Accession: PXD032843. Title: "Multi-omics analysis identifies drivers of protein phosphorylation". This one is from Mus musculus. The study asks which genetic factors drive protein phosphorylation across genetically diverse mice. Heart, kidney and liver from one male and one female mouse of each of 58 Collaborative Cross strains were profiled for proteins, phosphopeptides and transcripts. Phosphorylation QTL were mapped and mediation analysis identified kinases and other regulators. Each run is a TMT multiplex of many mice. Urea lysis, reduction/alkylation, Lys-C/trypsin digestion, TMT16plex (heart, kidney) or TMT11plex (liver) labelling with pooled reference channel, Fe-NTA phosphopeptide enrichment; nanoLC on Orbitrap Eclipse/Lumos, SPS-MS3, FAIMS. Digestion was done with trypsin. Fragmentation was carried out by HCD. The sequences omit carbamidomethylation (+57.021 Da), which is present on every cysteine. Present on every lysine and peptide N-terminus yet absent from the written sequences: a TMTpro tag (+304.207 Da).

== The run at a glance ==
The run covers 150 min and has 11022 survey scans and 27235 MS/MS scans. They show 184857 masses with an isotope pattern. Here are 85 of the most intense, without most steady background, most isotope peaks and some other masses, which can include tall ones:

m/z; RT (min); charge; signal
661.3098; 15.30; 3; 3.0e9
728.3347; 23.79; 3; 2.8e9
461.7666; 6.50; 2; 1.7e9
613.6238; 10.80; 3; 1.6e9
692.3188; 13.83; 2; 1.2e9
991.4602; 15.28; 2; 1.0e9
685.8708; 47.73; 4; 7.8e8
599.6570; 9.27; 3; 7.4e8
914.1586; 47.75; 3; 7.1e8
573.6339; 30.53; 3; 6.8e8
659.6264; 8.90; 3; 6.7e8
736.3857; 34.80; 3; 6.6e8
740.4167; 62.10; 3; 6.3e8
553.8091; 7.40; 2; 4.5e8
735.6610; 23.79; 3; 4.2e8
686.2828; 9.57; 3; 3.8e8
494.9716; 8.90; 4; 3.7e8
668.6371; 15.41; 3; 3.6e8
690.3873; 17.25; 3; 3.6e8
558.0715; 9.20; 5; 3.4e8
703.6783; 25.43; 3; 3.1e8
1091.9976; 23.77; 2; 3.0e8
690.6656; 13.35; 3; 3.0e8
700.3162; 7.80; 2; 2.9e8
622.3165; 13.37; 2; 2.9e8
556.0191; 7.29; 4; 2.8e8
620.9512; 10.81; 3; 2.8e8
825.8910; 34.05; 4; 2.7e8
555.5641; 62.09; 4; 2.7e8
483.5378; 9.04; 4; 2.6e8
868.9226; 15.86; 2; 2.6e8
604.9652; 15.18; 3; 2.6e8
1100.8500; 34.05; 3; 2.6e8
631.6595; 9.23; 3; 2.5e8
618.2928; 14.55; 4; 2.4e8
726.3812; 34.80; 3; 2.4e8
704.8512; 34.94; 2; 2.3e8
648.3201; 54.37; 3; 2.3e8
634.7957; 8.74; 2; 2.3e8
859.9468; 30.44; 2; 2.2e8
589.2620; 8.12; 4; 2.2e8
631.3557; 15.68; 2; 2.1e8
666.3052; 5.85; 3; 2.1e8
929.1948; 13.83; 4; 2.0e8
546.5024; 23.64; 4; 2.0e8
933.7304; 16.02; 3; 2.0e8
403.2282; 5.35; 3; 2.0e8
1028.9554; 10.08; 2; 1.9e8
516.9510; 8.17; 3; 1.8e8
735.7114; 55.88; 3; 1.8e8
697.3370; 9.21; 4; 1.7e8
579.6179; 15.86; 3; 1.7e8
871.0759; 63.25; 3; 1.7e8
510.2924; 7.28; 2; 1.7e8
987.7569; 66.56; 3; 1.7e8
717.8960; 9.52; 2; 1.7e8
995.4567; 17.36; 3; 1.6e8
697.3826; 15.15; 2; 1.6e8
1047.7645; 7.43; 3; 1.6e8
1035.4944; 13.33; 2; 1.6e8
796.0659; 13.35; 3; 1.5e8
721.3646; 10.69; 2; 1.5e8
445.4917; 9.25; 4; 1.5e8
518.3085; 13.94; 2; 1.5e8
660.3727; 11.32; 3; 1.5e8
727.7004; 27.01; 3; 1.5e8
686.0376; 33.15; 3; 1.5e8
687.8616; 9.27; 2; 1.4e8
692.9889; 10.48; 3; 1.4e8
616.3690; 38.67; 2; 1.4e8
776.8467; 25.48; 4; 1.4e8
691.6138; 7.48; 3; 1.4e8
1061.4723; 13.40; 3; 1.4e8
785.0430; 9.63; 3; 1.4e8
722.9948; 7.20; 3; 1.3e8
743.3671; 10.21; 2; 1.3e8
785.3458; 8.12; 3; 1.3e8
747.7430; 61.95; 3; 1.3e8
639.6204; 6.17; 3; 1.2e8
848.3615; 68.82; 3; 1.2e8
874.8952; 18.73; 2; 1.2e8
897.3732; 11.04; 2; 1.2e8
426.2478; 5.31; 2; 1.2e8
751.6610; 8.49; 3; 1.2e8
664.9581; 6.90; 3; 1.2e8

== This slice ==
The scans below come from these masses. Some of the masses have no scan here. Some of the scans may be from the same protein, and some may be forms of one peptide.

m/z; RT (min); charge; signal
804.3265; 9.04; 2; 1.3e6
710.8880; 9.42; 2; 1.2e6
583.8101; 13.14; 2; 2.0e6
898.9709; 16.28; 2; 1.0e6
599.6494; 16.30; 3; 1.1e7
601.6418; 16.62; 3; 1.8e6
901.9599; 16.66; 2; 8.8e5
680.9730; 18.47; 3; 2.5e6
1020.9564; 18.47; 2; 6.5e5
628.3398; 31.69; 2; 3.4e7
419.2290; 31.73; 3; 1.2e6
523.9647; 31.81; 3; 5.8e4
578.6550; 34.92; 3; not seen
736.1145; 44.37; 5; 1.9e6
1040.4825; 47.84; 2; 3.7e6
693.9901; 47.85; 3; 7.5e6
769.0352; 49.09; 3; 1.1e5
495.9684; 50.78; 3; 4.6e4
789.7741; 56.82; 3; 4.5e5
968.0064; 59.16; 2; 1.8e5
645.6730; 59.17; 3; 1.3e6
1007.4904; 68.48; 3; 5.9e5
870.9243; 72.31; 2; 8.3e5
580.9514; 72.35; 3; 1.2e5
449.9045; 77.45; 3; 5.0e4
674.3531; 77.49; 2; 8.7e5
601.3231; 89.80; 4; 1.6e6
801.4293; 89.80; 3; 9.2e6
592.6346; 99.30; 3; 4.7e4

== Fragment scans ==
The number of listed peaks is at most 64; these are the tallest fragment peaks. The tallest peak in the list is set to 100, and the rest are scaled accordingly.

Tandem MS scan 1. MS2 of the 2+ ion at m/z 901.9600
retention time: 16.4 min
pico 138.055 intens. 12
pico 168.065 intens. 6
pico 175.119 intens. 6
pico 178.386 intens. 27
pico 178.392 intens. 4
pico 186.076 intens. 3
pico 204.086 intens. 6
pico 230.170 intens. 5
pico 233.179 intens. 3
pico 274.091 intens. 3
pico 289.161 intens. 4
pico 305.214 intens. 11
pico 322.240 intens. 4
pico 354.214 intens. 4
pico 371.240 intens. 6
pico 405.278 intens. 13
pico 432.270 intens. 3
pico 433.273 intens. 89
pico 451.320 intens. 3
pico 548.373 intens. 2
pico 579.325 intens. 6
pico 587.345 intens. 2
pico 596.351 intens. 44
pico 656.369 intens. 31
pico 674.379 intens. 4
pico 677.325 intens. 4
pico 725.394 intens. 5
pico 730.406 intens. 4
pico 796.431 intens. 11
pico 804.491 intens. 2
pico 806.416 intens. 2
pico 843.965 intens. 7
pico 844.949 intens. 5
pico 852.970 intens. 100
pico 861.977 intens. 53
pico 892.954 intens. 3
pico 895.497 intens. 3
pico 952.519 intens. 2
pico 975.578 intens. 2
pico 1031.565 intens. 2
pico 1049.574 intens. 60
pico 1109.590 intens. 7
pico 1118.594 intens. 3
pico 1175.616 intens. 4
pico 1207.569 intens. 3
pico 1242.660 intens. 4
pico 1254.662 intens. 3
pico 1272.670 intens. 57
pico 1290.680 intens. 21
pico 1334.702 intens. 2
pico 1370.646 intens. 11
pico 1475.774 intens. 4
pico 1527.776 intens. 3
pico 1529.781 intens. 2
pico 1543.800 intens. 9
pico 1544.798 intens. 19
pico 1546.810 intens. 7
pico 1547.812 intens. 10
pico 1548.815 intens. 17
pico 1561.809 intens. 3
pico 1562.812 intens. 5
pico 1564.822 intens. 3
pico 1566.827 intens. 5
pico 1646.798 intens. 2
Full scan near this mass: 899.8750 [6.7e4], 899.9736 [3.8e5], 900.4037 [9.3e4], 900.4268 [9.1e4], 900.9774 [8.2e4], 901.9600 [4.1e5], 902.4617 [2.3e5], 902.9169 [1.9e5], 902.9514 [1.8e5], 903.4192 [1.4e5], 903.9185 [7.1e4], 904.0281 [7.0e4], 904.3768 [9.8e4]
Assignment: QPGS[Phospho]PGVAEPGAPVR
Est. probability: 99%
Fragment ions:
175.12: y1
305.21: whole tag
354.21: y3-NH3
371.24: y3
405.28: a1
433.27: b1
579.33: y6-NH3
587.35: b3
596.35: y6
656.37: b4-H3PO4
725.39: y7
796.43: y8
852.97: parent-H3PO4++
892.95: parent-H2O++
895.50: y9
952.52: y10
1031.57: y11-H2O
1049.57: y11
1109.59: b9-H3PO4
1118.59: y12-H3PO4
1175.62: y13-H3PO4
1207.57: b9
1272.67: y14-H3PO4
1334.70: b12-H3PO4
1370.65: y14

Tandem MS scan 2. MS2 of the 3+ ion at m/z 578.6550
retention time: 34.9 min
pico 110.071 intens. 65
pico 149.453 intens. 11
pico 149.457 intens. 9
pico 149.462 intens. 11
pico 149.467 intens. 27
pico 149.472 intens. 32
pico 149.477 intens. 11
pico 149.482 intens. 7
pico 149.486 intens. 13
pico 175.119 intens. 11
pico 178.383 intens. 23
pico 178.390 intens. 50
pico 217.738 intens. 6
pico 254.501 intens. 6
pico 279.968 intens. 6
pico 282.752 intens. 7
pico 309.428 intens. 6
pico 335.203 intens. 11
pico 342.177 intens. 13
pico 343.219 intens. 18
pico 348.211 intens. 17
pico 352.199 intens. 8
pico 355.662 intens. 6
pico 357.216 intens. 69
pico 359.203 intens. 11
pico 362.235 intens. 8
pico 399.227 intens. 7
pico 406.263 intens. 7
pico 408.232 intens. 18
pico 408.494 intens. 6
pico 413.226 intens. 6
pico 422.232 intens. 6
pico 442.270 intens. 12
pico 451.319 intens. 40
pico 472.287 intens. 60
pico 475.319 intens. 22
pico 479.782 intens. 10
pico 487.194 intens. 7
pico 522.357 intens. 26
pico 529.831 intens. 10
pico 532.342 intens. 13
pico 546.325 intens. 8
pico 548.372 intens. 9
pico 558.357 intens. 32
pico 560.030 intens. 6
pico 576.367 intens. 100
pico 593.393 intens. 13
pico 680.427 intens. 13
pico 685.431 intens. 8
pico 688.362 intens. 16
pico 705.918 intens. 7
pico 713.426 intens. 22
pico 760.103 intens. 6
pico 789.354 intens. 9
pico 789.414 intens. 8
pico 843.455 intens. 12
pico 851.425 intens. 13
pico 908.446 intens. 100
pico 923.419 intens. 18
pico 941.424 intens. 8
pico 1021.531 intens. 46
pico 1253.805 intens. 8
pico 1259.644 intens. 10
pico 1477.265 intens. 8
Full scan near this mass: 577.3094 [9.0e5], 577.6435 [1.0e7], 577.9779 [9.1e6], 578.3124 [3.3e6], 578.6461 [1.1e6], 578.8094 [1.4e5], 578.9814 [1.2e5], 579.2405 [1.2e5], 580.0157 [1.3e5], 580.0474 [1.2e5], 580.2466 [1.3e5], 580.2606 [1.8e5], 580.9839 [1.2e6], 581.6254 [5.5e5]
Assignment: GITHIGYTDLPSR
Est. probability: 99%
Fragment ions:
110.07: imm(H)
175.12: y1
342.18: y3-NH3
348.21: b4-H2O++
352.20: int(ITH)
357.22: b4++
359.20: y3
362.24: b1
442.27: b6++
472.29: y4
475.32: b2
548.37: a3
558.36: b3-H2O
576.37: b3
685.43: a4
688.36: y6
713.43: b4
851.43: y7
908.45: y8
1021.53: y9
1259.64: y11

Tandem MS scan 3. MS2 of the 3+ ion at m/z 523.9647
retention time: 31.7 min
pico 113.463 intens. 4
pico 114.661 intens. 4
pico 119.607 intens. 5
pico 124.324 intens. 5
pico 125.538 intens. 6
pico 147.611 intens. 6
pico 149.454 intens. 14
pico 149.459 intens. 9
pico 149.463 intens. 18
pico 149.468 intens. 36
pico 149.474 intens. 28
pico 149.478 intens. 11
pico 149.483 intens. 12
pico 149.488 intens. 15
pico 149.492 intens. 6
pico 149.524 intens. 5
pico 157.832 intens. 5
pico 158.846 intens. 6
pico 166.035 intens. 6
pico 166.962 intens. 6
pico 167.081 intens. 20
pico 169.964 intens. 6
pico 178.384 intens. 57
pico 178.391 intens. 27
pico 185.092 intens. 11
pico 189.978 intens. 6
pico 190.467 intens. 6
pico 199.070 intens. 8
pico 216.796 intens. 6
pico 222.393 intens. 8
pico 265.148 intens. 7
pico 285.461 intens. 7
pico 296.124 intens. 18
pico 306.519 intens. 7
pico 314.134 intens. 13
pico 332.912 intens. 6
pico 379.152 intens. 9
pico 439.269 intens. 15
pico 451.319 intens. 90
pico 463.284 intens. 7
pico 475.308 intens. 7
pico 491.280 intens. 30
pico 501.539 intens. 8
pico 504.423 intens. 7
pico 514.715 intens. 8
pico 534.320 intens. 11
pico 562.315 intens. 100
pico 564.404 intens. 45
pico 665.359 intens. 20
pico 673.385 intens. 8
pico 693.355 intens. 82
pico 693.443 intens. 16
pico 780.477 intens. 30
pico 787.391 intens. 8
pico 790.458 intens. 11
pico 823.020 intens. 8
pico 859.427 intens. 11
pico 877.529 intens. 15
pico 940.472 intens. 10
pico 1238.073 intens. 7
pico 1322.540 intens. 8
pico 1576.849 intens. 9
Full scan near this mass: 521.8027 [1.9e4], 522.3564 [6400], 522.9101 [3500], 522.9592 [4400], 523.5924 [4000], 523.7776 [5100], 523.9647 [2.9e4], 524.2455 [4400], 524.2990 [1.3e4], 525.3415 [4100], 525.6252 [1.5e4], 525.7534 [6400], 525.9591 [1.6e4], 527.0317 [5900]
Assignment: GEAMPSELK
Est. probability: 99%
Fragment ions:
167.08: int(PS-H2O)
185.09: int(PS)
296.12: int(PSE-H2O)
314.13: int(PSE)
439.27: y5++
451.32: y1
463.28: a2
491.28: b2
534.32: a3
562.32: b3
564.40: y2
665.36: a4
693.36: b4
693.44: y3
780.48: y4
859.43: b6-H2O
877.53: y5

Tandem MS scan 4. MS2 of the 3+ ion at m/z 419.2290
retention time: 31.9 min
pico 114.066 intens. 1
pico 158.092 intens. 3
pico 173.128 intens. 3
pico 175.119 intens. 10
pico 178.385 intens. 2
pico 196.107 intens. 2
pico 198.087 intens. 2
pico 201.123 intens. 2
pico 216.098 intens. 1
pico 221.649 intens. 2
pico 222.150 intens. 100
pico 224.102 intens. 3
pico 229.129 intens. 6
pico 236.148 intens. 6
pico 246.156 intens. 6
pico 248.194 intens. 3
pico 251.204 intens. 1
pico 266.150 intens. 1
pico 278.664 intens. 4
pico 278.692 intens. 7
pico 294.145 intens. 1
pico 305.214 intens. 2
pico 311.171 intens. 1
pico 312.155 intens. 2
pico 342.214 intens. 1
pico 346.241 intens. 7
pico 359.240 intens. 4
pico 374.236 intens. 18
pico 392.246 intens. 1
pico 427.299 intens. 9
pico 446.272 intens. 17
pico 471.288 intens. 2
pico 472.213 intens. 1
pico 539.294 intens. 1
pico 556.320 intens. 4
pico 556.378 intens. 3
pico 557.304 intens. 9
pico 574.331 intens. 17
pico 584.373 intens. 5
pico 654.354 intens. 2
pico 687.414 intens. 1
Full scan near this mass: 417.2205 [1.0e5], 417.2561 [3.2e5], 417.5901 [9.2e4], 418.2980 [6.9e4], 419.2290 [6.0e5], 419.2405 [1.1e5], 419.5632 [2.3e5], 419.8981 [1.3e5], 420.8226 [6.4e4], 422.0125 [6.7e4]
Assignment: S[Phospho]PLQSLAR
Est. probability: 99%
Fragment ions:
158.09: y1-NH3
175.12: y1
229.13: y2-NH3
246.16: y2
278.66: y5-H2O++
305.21: whole tag
342.21: y3-NH3
359.24: y3
446.27: y4
471.29: b2-H3PO4
472.21: b1
556.32: y5-H2O
557.30: y5-NH3
574.33: y5
584.37: b3-H3PO4
654.35: a3
687.41: y6

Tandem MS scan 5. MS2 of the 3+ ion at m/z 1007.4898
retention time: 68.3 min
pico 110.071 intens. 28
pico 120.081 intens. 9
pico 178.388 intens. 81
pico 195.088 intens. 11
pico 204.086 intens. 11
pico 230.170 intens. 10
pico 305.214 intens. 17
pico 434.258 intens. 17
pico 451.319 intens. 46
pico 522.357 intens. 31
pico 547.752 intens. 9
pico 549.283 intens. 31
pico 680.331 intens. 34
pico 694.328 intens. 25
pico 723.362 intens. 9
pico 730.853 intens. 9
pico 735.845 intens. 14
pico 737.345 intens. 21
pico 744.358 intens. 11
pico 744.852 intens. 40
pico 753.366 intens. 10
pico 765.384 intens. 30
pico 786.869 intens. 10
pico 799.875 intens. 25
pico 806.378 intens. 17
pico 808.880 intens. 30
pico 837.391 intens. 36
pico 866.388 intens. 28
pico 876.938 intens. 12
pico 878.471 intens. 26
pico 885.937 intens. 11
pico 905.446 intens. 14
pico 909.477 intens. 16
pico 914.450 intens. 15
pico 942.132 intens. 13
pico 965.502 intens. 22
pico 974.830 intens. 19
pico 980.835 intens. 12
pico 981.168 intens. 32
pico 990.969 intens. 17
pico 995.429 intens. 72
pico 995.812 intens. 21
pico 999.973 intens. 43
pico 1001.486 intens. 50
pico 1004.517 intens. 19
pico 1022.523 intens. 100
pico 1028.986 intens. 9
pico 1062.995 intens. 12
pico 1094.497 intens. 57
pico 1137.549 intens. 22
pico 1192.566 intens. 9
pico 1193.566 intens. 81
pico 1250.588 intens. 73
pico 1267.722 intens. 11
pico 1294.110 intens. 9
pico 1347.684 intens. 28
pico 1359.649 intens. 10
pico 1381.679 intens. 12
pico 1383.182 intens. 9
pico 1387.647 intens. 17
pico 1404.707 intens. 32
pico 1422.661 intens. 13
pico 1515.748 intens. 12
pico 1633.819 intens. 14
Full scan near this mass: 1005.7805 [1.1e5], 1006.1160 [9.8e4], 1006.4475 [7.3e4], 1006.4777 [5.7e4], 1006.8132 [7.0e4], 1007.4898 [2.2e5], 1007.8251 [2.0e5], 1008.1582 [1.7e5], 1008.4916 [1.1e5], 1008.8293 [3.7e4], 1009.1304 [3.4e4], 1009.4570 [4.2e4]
Assignment: EDGMEEVVGHTQGPLDGSLY[Phospho]AK
Est. probability: 99%
Fragment ions:
110.07: imm(H)
195.09: int(GH)
305.21: whole tag
434.26: b1
451.32: y1
522.36: y2
549.28: b2
694.33: b10++
735.85: b11-H2O++
737.35: b4
744.85: b11++
765.38: y3
799.88: b12-H2O++
808.88: b12++
837.39: b13++
866.39: b5
878.47: y4
905.45: y14-H2O++
914.45: y14++
965.50: y5
974.83: parent-H3PO4+++
990.97: b16-H2O++
995.43: b6
999.97: b16++
1001.49: parent-H2O+++
1004.52: y6-H2O
1022.52: y6
1063.00: b18-H2O++
1094.50: b7
1137.55: y7
1193.57: b8
1250.59: b9
1294.11: y21++
1347.68: y9
1359.65: a10
1387.65: b10
1404.71: y10
1515.75: y11-NH3
1633.82: y12

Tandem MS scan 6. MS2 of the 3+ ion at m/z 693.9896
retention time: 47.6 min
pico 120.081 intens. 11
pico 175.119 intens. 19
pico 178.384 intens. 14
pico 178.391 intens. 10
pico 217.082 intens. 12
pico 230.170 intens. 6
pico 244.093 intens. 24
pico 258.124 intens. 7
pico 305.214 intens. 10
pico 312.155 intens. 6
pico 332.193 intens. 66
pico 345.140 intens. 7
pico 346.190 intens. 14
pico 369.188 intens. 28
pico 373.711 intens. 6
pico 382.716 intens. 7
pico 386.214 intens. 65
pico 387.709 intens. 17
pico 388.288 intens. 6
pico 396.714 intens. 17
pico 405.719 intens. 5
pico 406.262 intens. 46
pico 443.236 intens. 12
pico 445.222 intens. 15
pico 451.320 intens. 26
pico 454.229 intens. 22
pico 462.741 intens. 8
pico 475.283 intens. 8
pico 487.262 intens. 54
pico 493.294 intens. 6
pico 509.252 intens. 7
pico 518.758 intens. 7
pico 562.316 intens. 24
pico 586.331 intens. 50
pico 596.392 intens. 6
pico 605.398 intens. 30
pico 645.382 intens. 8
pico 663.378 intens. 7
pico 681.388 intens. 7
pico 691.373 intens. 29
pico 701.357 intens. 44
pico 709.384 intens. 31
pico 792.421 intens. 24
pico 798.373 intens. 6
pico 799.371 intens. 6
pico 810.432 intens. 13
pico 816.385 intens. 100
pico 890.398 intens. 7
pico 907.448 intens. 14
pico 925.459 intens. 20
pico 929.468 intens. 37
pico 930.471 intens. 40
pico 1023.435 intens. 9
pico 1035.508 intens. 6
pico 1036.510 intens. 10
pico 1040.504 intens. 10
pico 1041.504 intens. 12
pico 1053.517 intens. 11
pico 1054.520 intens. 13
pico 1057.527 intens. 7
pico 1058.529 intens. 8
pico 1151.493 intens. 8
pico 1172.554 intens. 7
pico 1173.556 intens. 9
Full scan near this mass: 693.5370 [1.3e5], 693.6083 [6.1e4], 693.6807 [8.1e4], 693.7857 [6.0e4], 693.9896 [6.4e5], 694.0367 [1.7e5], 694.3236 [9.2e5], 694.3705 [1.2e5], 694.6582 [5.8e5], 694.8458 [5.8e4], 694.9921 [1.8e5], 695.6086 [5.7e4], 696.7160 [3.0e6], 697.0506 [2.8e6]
Assignment: TSS[Phospho]FTDQLDDVTPNR
Est. probability: 90%
Alternative assignments: TS[Phospho]SFTDQLDDVTPNR [5%]
Same sequence; the site is what is uncertain.
Fragment ions under the best match:
120.08: imm(F)
175.12: y1
217.08: int(TD)
244.09: int(DQ)
305.21: whole tag
345.14: int(TDQ)
369.19: y3-NH3
386.21: y3
406.26: b1
475.28: b2-H2O
487.26: y4
493.29: b2
562.32: b3-H3PO4
586.33: y5
701.36: y6
709.38: b4-H3PO4
798.37: y7-H2O
810.43: b5-H3PO4
816.39: y7
890.40: b5-H2O
925.46: b6-H3PO4
929.47: y8
930.47: y8 isotope
1023.44: b6
1040.50: y9-NH3
1041.50: y9-NH3 isotope
1053.52: b7-H3PO4
1054.52: b7-H3PO4 isotope
1057.53: y9
1058.53: y9 isotope
1151.49: b7
1172.55: y10
1173.56: y10 isotope

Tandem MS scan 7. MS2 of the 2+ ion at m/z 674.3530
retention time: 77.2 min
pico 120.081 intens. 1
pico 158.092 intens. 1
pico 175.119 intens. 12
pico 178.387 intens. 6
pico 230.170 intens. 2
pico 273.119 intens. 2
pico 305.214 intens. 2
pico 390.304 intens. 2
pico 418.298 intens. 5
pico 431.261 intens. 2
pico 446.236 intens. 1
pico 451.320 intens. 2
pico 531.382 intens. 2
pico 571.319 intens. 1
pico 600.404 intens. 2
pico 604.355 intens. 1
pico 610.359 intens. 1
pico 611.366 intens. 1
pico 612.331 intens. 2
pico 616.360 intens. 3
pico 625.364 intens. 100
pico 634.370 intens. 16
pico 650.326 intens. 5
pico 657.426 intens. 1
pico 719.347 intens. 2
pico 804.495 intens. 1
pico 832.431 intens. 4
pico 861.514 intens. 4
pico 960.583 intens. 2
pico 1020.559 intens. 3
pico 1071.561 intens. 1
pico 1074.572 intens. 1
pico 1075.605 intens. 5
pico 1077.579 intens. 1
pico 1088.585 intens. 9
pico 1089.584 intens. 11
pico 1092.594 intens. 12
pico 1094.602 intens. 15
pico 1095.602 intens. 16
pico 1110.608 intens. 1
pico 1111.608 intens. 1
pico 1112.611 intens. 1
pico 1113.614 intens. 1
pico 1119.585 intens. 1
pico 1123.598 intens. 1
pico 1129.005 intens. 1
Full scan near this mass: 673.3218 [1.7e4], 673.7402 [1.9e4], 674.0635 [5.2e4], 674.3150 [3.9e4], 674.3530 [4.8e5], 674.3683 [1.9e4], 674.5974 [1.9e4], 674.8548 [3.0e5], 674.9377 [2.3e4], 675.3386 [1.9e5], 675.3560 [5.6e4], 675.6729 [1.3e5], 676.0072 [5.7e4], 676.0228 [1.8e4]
Assignment: LLS[Phospho]GFGVDR
Est. probability: 99%
Fragment ions:
120.08: imm(F)
158.09: y1-NH3
175.12: y1
273.12: y2-NH3
305.21: whole tag
390.30: a1
418.30: b1
446.24: y4
531.38: b2
600.40: b3-H3PO4
625.36: parent-H3PO4++
650.33: y6
657.43: b4-H3PO4
719.35: y7-H3PO4
804.50: b5-H3PO4
832.43: y8-H3PO4
861.51: b6-H3PO4
960.58: b7-H3PO4
1075.61: b8-H3PO4

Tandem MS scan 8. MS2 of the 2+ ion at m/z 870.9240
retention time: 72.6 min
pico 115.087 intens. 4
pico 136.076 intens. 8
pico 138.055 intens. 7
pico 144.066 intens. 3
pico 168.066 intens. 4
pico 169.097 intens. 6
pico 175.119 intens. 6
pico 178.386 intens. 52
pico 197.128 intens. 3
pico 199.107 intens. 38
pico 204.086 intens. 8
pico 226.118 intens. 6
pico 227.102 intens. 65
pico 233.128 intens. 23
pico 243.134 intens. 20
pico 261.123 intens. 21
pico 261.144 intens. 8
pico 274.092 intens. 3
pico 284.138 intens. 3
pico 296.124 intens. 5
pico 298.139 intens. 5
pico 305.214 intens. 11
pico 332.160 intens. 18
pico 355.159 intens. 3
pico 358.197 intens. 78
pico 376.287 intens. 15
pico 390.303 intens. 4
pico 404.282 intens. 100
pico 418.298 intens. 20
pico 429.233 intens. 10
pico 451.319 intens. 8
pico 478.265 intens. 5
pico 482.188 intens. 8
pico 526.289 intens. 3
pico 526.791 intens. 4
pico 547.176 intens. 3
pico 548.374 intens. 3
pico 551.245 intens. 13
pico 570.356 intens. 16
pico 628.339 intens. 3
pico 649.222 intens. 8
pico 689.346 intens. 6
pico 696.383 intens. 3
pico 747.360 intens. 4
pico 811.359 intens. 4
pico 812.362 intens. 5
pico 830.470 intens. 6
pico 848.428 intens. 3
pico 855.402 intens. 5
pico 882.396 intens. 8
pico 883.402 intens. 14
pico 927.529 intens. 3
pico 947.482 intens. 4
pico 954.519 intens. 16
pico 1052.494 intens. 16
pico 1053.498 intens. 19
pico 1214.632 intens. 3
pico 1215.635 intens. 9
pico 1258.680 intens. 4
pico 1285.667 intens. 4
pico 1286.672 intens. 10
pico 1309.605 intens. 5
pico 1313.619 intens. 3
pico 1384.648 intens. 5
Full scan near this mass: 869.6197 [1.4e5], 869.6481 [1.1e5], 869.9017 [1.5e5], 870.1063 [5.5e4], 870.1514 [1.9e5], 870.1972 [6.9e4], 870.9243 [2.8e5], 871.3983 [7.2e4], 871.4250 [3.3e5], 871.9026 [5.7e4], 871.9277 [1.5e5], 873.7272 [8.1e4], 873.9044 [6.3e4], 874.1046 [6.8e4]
Assignment: VPS[Phospho]PTGEPYAPEL
Est. probability: 95%
Fragment ions:
136.08: imm(Y)
243.13: y2-H2O
261.14: y2
298.14: int(APE)
305.21: whole tag
332.16: int(PYA)
358.20: y3
376.29: a1
404.28: b1
429.23: y4
570.36: b3-H3PO4
649.22: int(PS[Phospho]PTGE)
689.35: y6
848.43: b5-H2O
954.52: b7-H3PO4
1052.49: b7
1053.50: b7 isotope
1214.63: b9-H3PO4
1285.67: b10-H3PO4

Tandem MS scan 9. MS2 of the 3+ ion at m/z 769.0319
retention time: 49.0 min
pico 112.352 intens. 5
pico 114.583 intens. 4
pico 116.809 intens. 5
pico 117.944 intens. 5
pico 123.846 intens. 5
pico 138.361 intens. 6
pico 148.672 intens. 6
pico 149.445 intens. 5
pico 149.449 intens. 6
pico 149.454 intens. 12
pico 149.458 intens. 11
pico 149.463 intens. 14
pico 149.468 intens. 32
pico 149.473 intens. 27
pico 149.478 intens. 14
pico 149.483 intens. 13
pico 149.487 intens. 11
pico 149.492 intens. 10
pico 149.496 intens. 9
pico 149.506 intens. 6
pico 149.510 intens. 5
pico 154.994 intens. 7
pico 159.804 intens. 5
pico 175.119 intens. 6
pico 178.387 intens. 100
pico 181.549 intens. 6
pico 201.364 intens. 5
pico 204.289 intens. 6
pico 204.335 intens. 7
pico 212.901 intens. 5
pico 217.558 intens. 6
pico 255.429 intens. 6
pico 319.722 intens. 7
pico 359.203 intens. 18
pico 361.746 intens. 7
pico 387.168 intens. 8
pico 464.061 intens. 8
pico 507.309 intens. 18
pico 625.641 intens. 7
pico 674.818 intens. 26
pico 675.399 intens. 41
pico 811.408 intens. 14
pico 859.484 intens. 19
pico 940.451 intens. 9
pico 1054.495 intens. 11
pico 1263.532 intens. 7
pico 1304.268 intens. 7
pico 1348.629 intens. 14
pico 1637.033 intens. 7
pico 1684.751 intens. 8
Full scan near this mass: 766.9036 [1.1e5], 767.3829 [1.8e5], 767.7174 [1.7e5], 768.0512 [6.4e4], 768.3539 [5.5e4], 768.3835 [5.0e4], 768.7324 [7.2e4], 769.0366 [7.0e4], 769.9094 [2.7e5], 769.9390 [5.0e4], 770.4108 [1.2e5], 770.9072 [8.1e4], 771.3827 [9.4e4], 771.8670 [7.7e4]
Assignment: TTPAPSPGS[Phospho]ANESFFAPSR
Est. probability: 90%
Fragment ions:
175.12: y1
359.20: y3
507.31: b2
674.82: y13-H3PO4++
675.40: b4
811.41: y7
859.48: b6
940.45: y8
1054.50: y9

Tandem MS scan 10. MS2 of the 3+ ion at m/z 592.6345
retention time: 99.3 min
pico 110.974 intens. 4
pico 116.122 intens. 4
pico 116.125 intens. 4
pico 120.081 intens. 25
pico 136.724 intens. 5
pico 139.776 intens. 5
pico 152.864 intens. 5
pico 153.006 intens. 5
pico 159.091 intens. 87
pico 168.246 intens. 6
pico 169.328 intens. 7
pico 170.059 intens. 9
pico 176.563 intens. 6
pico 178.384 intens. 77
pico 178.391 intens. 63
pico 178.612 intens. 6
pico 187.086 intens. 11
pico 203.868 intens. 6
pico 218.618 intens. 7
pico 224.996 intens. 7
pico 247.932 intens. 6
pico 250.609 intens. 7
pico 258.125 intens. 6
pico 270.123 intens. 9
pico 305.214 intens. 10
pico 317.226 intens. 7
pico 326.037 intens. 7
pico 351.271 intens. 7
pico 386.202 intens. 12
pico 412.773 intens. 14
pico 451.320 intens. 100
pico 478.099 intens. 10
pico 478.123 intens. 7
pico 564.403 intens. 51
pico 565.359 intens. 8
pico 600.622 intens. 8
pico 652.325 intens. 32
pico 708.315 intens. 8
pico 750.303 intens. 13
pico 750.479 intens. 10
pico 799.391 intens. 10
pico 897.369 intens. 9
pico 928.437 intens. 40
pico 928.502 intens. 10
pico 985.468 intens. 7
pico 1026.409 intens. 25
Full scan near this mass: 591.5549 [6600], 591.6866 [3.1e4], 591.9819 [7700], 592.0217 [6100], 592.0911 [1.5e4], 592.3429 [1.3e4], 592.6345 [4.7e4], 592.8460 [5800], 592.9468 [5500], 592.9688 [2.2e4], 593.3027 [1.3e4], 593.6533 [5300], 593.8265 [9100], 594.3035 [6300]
Assignment: YS[Phospho]DFEWLK
Est. probability: 85%
Fragment ions:
120.08: imm(F)
159.09: imm(W)
305.21: whole tag
451.32: y1
564.40: y2
652.33: b3-H3PO4
750.30: b3
750.48: y3
799.39: b4-H3PO4
897.37: b4
928.44: b5-H3PO4
1026.41: b5

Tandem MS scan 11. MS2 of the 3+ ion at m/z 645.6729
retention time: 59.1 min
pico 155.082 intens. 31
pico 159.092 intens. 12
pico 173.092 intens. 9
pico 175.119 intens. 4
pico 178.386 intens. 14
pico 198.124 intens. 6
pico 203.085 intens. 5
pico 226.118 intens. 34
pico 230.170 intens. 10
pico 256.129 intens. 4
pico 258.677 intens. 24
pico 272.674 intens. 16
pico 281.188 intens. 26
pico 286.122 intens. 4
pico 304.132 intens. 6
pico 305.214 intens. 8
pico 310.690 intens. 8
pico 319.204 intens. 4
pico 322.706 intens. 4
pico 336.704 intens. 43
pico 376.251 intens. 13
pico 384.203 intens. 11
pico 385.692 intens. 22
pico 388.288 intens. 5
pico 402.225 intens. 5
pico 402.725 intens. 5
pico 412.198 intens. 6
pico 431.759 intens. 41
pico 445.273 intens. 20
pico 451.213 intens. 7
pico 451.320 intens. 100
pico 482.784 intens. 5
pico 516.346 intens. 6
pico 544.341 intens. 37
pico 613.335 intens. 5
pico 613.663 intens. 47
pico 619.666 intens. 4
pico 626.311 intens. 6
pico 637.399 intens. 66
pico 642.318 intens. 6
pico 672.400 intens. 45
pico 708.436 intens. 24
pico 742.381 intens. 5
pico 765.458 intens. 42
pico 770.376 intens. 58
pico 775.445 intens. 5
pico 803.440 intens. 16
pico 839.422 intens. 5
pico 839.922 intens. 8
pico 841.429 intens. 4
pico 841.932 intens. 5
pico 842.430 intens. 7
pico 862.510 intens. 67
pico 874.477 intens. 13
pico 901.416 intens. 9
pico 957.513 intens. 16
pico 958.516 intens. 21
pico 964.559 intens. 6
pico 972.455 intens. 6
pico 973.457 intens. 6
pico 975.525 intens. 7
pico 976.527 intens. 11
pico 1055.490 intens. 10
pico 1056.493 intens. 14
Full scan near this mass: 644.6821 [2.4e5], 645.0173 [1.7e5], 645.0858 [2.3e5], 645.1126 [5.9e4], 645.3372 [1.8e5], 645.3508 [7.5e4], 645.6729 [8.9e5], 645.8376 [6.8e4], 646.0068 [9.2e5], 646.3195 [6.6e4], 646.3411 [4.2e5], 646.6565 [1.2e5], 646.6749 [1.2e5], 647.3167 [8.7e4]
Assignment: AS[Phospho]VQMATPGAWK
Est. probability: 99%
Fragment ions:
155.08: int(PG)
159.09: imm(W)
173.09: int(AT)
203.09: int(MA)
226.12: int(PGA)
256.13: int(TPG)
286.12: int(MAT-H2O)
304.13: int(MAT)
305.21: whole tag
310.69: y2-NH3++
319.20: y2++
376.25: b1
412.20: int(PGAW)
431.76: y5++
445.27: b2-H3PO4
451.32: y1
544.34: b3-H3PO4
637.40: y2
642.32: b3
672.40: b4-H3PO4
708.44: y3
742.38: a4
765.46: y4
770.38: b4
803.44: b5-H3PO4
862.51: y5
874.48: b6-H3PO4
901.42: b5
972.46: b6
973.46: b6 isotope
975.53: b7-H3PO4
1055.49: b7-H2O

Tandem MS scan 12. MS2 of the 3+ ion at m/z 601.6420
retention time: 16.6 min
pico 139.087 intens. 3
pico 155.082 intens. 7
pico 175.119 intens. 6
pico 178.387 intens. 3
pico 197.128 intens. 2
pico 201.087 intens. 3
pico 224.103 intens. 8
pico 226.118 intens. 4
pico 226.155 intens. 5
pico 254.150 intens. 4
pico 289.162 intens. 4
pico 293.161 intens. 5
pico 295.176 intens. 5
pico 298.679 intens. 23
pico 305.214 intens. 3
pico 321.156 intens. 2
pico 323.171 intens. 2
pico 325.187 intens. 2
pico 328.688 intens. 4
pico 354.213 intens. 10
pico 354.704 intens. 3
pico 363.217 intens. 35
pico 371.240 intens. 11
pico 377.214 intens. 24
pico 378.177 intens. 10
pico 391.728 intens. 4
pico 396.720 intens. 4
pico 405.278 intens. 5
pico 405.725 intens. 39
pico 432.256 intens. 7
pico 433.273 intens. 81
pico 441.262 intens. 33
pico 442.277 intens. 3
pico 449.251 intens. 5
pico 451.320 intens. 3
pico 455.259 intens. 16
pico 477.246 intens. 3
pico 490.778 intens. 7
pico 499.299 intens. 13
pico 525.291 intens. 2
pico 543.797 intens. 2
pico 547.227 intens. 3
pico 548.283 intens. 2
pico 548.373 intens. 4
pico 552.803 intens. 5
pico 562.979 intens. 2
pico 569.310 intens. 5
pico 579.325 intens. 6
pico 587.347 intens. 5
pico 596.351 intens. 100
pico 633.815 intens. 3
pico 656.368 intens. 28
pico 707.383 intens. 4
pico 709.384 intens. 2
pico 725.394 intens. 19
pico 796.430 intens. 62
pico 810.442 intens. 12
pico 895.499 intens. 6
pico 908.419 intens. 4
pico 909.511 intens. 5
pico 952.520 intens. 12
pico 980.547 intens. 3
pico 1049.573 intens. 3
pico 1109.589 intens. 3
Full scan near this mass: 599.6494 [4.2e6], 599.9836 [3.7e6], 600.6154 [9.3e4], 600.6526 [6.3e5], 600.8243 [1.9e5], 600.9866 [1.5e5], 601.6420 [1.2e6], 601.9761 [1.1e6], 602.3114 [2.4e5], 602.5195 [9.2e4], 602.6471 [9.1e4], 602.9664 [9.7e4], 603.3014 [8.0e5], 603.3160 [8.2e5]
Same neutral mass as scan 1, in a different charge state and at about the same time. Recurring here: that scan's y1, y3, y6, y7, y8, y9, y10 and y11.
Assignment: QPGS[Phospho]PGVAEPGAPVR
Est. probability: 99%
Fragment ions:
155.08: int(PG)
175.12: y1
197.13: int(PV)
201.09: int(AE)
226.12: int(PGA)
254.15: int(PGV)
298.68: y6++
305.21: whole tag
323.17: int(PGAP)
325.19: int(PGVA)
354.21: y3-NH3
371.24: y3
405.28: a1
433.27: b1
442.28: y4
499.30: y5
525.29: y11++
579.33: y6-NH3
587.35: b3
596.35: y6
656.37: b4-H3PO4
707.38: y7-H2O
725.39: y7
796.43: y8
810.44: b6-H3PO4
895.50: y9
908.42: b6
909.51: b7-H3PO4
952.52: y10
980.55: b8-H3PO4
1049.57: y11
1109.59: b9-H3PO4

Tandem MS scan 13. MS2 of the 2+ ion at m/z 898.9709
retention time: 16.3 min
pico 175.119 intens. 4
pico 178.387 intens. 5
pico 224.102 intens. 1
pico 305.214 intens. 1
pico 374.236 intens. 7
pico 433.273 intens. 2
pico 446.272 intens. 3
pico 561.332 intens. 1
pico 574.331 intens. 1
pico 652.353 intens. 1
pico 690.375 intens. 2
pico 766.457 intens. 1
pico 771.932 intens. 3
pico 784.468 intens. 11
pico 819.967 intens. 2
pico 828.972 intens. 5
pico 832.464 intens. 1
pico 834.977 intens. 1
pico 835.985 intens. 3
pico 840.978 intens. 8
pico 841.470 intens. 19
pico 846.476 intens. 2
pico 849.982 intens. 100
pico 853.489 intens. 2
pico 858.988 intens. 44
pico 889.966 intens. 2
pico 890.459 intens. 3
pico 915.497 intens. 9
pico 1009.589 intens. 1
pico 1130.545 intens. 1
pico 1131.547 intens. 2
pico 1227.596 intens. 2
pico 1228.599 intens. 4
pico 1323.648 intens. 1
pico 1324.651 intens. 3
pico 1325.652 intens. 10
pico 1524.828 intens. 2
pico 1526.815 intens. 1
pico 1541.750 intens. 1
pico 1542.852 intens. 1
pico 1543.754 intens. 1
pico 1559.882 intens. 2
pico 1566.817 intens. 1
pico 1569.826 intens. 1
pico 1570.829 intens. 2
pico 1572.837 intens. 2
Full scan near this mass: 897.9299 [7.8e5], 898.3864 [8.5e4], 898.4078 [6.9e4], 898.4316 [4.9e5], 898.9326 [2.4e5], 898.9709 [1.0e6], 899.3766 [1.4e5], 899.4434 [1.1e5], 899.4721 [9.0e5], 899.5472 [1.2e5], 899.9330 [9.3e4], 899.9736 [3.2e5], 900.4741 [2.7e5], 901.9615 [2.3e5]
Compared with scan 4, this peptide measures about 541.26 Da heavier. Shared peaks include that scan's y1, y4 and y5.
Assignment: QQERS[Phospho]PLQSLAR
Est. probability: 99%
Fragment ions:
175.12: y1
305.21: whole tag
433.27: b1
446.27: y4
561.33: b2
574.33: y5
690.38: b3
766.46: y7-H2O
784.47: y7
846.48: b4
849.98: parent-H3PO4++
853.49: y8-H3PO4
889.97: parent-H2O++
890.46: parent-NH3++
915.50: b5-H3PO4
1009.59: y9-H3PO4

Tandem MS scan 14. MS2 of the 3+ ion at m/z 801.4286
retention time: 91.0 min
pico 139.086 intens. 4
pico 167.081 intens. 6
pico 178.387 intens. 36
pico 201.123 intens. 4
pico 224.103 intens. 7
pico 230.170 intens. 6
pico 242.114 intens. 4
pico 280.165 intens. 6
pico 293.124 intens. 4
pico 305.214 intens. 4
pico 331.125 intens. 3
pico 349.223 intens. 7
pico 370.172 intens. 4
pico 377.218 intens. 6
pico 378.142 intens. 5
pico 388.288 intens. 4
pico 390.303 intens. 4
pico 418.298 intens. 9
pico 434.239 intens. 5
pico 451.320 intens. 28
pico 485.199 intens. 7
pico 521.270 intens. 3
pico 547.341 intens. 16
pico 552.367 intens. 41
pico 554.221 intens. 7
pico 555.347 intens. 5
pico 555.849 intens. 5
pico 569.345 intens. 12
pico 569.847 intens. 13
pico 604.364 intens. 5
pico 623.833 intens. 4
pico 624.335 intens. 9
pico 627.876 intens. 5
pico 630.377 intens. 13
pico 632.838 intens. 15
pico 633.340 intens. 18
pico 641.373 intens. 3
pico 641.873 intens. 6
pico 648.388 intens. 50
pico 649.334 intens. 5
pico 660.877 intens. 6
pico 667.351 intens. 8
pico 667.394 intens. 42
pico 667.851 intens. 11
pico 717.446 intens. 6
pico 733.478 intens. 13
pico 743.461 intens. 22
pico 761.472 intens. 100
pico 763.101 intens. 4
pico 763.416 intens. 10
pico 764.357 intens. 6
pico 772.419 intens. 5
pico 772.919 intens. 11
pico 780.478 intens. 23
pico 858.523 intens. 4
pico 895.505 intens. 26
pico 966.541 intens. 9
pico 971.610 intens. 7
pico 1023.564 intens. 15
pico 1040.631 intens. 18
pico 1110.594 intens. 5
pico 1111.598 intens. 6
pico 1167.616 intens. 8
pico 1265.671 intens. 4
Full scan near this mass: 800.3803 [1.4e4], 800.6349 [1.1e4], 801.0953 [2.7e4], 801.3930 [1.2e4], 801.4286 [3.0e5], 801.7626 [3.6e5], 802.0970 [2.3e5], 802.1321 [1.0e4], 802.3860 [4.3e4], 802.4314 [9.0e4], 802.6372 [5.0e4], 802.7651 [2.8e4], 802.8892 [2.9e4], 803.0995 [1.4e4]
Assignment: LETLPLS[Phospho]PGSGADLDTK
Est. probability: 99%
Fragment ions:
224.10: int(PGS-H2O)
242.11: int(PGS)
305.21: whole tag
331.13: int(SGAD)
370.17: int(PGSGA)
378.14: int(PLS[Phospho])
390.30: a1
418.30: b1
451.32: y1
485.20: int(PGSGAD)
547.34: b2
552.37: y2
623.83: y10-H2O++
630.38: b3-H2O
632.84: y10++
633.34: y10++ isotope
648.39: b3
667.35: y11-H3PO4++
667.39: y3
667.85: y11-H3PO4++ isotope
733.48: a4
743.46: b4-H2O
761.47: b4
772.42: y13-H3PO4++
780.48: y4
858.52: b5
895.51: y5
966.54: y6
971.61: b6
1023.56: y7
1040.63: b7-H3PO4
1110.59: y8
1111.60: y8 isotope
1167.62: y9

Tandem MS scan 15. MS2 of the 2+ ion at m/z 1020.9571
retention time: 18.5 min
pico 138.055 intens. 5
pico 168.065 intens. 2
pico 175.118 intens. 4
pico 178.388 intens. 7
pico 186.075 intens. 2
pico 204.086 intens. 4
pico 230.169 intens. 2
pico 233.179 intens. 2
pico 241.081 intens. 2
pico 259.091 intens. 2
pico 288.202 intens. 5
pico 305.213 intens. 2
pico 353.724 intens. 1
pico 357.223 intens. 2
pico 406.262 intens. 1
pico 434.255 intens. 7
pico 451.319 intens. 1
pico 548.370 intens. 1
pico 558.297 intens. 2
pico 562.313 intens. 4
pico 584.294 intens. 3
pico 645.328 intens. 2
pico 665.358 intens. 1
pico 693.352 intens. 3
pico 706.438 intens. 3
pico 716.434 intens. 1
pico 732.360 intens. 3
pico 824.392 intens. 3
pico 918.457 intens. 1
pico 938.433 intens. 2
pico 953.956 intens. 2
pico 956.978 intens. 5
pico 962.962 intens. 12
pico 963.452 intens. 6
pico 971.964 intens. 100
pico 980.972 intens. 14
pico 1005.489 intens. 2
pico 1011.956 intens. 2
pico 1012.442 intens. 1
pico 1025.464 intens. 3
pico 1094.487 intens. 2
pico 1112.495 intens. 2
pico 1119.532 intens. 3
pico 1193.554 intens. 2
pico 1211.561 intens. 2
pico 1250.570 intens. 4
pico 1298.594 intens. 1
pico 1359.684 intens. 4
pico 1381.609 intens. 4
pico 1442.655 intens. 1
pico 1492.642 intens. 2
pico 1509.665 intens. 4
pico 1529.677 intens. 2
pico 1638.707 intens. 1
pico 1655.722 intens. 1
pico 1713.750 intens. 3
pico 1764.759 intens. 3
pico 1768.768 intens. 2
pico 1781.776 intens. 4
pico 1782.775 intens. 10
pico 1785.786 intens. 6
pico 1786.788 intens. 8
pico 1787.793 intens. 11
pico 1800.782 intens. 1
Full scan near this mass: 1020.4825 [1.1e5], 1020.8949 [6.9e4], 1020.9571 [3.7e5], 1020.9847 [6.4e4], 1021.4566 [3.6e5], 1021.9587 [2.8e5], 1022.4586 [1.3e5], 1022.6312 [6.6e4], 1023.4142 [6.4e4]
Assignment: EQMMNSSVSSGSGS[Phospho]LR
Est. probability: 95%
Fragment ions:
175.12: y1
288.20: y2
305.21: whole tag
357.22: y3-H3PO4
406.26: a1
434.26: b1
558.30: y6-H3PO4
562.31: b2
645.33: y7-H3PO4
665.36: a3
693.35: b3
732.36: y8-H3PO4
824.39: b4
918.46: y10-H3PO4
938.43: b5
971.96: parent-H3PO4++
1005.49: y11-H3PO4
1011.96: parent-H2O++
1012.44: parent-NH3++
1025.46: b6
1094.49: b7-H2O
1112.50: b7
1119.53: y12-H3PO4
1193.55: b8-H2O
1211.56: b8
1250.57: y13-H3PO4
1298.59: b9
1381.61: y14-H3PO4
1442.66: b11
1509.67: y15-H3PO4
1529.68: b12
1655.72: b14-H3PO4

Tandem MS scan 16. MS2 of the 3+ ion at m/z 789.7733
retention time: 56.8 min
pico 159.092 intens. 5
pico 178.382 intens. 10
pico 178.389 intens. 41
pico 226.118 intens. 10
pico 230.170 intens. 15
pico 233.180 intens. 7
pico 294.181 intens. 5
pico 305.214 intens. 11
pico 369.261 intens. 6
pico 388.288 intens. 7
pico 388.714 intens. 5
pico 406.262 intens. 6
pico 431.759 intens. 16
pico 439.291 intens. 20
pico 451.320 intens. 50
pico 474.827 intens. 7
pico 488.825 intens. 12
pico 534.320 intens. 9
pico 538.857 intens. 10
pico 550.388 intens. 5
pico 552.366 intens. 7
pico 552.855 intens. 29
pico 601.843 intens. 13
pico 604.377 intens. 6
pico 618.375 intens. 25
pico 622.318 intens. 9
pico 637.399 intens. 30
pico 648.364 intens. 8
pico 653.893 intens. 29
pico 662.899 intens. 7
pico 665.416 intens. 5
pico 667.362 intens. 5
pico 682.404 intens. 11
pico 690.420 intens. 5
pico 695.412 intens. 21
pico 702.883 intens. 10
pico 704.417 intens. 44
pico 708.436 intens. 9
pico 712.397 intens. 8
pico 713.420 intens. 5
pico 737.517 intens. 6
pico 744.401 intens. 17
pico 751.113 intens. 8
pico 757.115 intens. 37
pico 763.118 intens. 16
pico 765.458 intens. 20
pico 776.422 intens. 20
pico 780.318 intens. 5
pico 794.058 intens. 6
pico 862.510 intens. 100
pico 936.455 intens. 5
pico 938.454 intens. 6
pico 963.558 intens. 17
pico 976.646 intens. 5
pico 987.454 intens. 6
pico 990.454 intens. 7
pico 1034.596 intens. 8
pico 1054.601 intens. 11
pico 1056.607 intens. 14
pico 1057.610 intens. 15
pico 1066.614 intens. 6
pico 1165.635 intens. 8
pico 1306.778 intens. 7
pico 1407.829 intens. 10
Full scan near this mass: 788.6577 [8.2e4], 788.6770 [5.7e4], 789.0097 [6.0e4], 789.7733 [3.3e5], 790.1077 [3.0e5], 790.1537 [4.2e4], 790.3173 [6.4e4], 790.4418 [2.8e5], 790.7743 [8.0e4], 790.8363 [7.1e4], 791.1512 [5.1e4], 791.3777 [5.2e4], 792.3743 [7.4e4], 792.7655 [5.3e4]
Compared with scan 11, this peptide measures about 432.30 Da heavier. Shared peaks include scan 11's y1, y2, y3, y4, y5 and y5++.
Assignment: KAS[Phospho]VQMATPGAWK
Est. probability: 99%
Fragment ions:
159.09: imm(W)
226.12: int(PGA)
305.21: whole tag
369.26: b1++
431.76: y5++
439.29: b3-H3PO4++
451.32: y1
488.83: b4-H3PO4++
552.86: b5-H3PO4++
601.84: b5++
618.38: b6-H3PO4++
637.40: y2
653.89: b7-H3PO4++
667.36: b6++
690.42: y3-H2O
702.88: b7++
704.42: b8-H3PO4++
708.44: y3
737.52: b1
744.40: b8-H2O++
757.12: parent-H3PO4+++
765.46: y4
862.51: y5
963.56: y6
976.65: b4-H3PO4
1034.60: y7
1056.61: b4-H2O
1057.61: b4-H2O isotope
1165.64: y8
1306.78: b7-H3PO4
1407.83: b8-H3PO4

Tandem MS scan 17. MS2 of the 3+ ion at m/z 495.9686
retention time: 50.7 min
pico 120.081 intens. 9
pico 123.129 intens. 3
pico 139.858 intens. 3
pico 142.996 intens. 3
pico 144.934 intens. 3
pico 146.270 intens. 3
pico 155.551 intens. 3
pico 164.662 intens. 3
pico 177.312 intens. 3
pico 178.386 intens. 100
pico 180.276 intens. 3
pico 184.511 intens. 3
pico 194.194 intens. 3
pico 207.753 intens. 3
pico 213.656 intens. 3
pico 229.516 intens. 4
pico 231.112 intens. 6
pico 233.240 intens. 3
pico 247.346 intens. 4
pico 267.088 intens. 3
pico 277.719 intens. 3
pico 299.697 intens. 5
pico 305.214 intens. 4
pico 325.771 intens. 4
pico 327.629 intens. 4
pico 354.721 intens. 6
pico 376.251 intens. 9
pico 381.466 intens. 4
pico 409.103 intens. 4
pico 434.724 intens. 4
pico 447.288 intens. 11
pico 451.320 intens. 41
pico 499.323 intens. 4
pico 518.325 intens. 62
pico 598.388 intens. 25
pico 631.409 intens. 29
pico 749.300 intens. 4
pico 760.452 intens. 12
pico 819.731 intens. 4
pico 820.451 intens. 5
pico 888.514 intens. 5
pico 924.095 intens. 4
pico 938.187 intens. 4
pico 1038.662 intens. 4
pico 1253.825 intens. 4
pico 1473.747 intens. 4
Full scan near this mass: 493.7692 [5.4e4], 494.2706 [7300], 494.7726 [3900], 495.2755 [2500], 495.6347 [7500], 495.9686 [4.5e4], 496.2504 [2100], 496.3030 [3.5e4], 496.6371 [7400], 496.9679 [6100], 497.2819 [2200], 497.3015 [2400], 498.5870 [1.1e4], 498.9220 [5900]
Assignment: AAALEQFK
Est. probability: 98%
Fragment ions:
120.08: imm(F)
299.70: y2++
305.21: whole tag
376.25: b1
447.29: b2
451.32: y1
518.33: b3
598.39: y2
631.41: b4
760.45: b5
888.51: b6

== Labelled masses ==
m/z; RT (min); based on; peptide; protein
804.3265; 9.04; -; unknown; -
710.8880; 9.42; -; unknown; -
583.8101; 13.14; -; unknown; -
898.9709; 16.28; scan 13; QQERS[Phospho]PLQSLAR; Tns1
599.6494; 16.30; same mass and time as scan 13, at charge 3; QQERS[Phospho]PLQSLAR; Tns1
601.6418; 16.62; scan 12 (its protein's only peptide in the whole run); QPGS[Phospho]PGVAEPGAPVR; Slc35a3 (rests on one peptide)
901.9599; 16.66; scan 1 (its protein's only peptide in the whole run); QPGS[Phospho]PGVAEPGAPVR; Slc35a3 (rests on one peptide)
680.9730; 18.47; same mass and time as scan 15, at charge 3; EQMMNSSVSSGSGS[Phospho]LR; Dlg1 (or a close relative)
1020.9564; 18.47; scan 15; EQMMNSSVSSGSGS[Phospho]LR; Dlg1 (or a close relative)
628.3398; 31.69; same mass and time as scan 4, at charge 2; S[Phospho]PLQSLAR; Tns1
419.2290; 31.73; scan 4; S[Phospho]PLQSLAR; Tns1
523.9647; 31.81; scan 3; GEAMPSELK; Grhpr
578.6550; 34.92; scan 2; GITHIGYTDLPSR; Nnt
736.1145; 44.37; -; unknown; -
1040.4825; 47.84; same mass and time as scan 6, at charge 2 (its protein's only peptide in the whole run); TSS[Phospho]FTDQLDDVTPNR (site uncertain); Golga4 (rests on one peptide)
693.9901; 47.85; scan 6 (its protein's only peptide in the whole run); TSS[Phospho]FTDQLDDVTPNR (site uncertain); Golga4 (rests on one peptide)
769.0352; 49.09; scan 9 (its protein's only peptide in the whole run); TTPAPSPGS[Phospho]ANESFFAPSR; Mid1ip1 (rests on one peptide)
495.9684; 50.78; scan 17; AAALEQFK; Nnt
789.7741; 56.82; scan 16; KAS[Phospho]VQMATPGAWK; Svil
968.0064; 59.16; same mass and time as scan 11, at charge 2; AS[Phospho]VQMATPGAWK; Svil
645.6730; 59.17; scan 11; AS[Phospho]VQMATPGAWK; Svil
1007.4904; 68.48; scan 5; EDGMEEVVGHTQGPLDGSLY[Phospho]AK; Tns1
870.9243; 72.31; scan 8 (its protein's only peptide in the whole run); VPS[Phospho]PTGEPYAPEL; Mfsd5 (rests on one peptide)
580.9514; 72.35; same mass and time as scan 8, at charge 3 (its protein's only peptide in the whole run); VPS[Phospho]PTGEPYAPEL; Mfsd5 (rests on one peptide)
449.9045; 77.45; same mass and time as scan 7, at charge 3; LLS[Phospho]GFGVDR; Tns1
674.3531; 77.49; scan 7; LLS[Phospho]GFGVDR; Tns1
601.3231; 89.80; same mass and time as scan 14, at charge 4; LETLPLS[Phospho]PGSGADLDTK; Hnf1b
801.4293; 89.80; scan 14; LETLPLS[Phospho]PGSGADLDTK; Hnf1b
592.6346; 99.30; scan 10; YS[Phospho]DFEWLK; Snx12

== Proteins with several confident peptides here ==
- Scans 2 and 17: 2 peptides of NAD(P) transhydrogenase, mitochondrial (Nnt, Q61941). These scans cover residues 260-267 and 367-379 of its 1086 residues.
- Scans 4, 5, 7 and 13: 4 peptides of Tensin-1 (Tns1, E9Q0S6). These scans cover residues 518-539, 614-622 and 832-843 of its 1888 residues.
- Scans 11 and 16: 2 peptides of Supervillin (Svil, Q8K4L3). These scans cover residues 1029-1041 of its 2170 residues.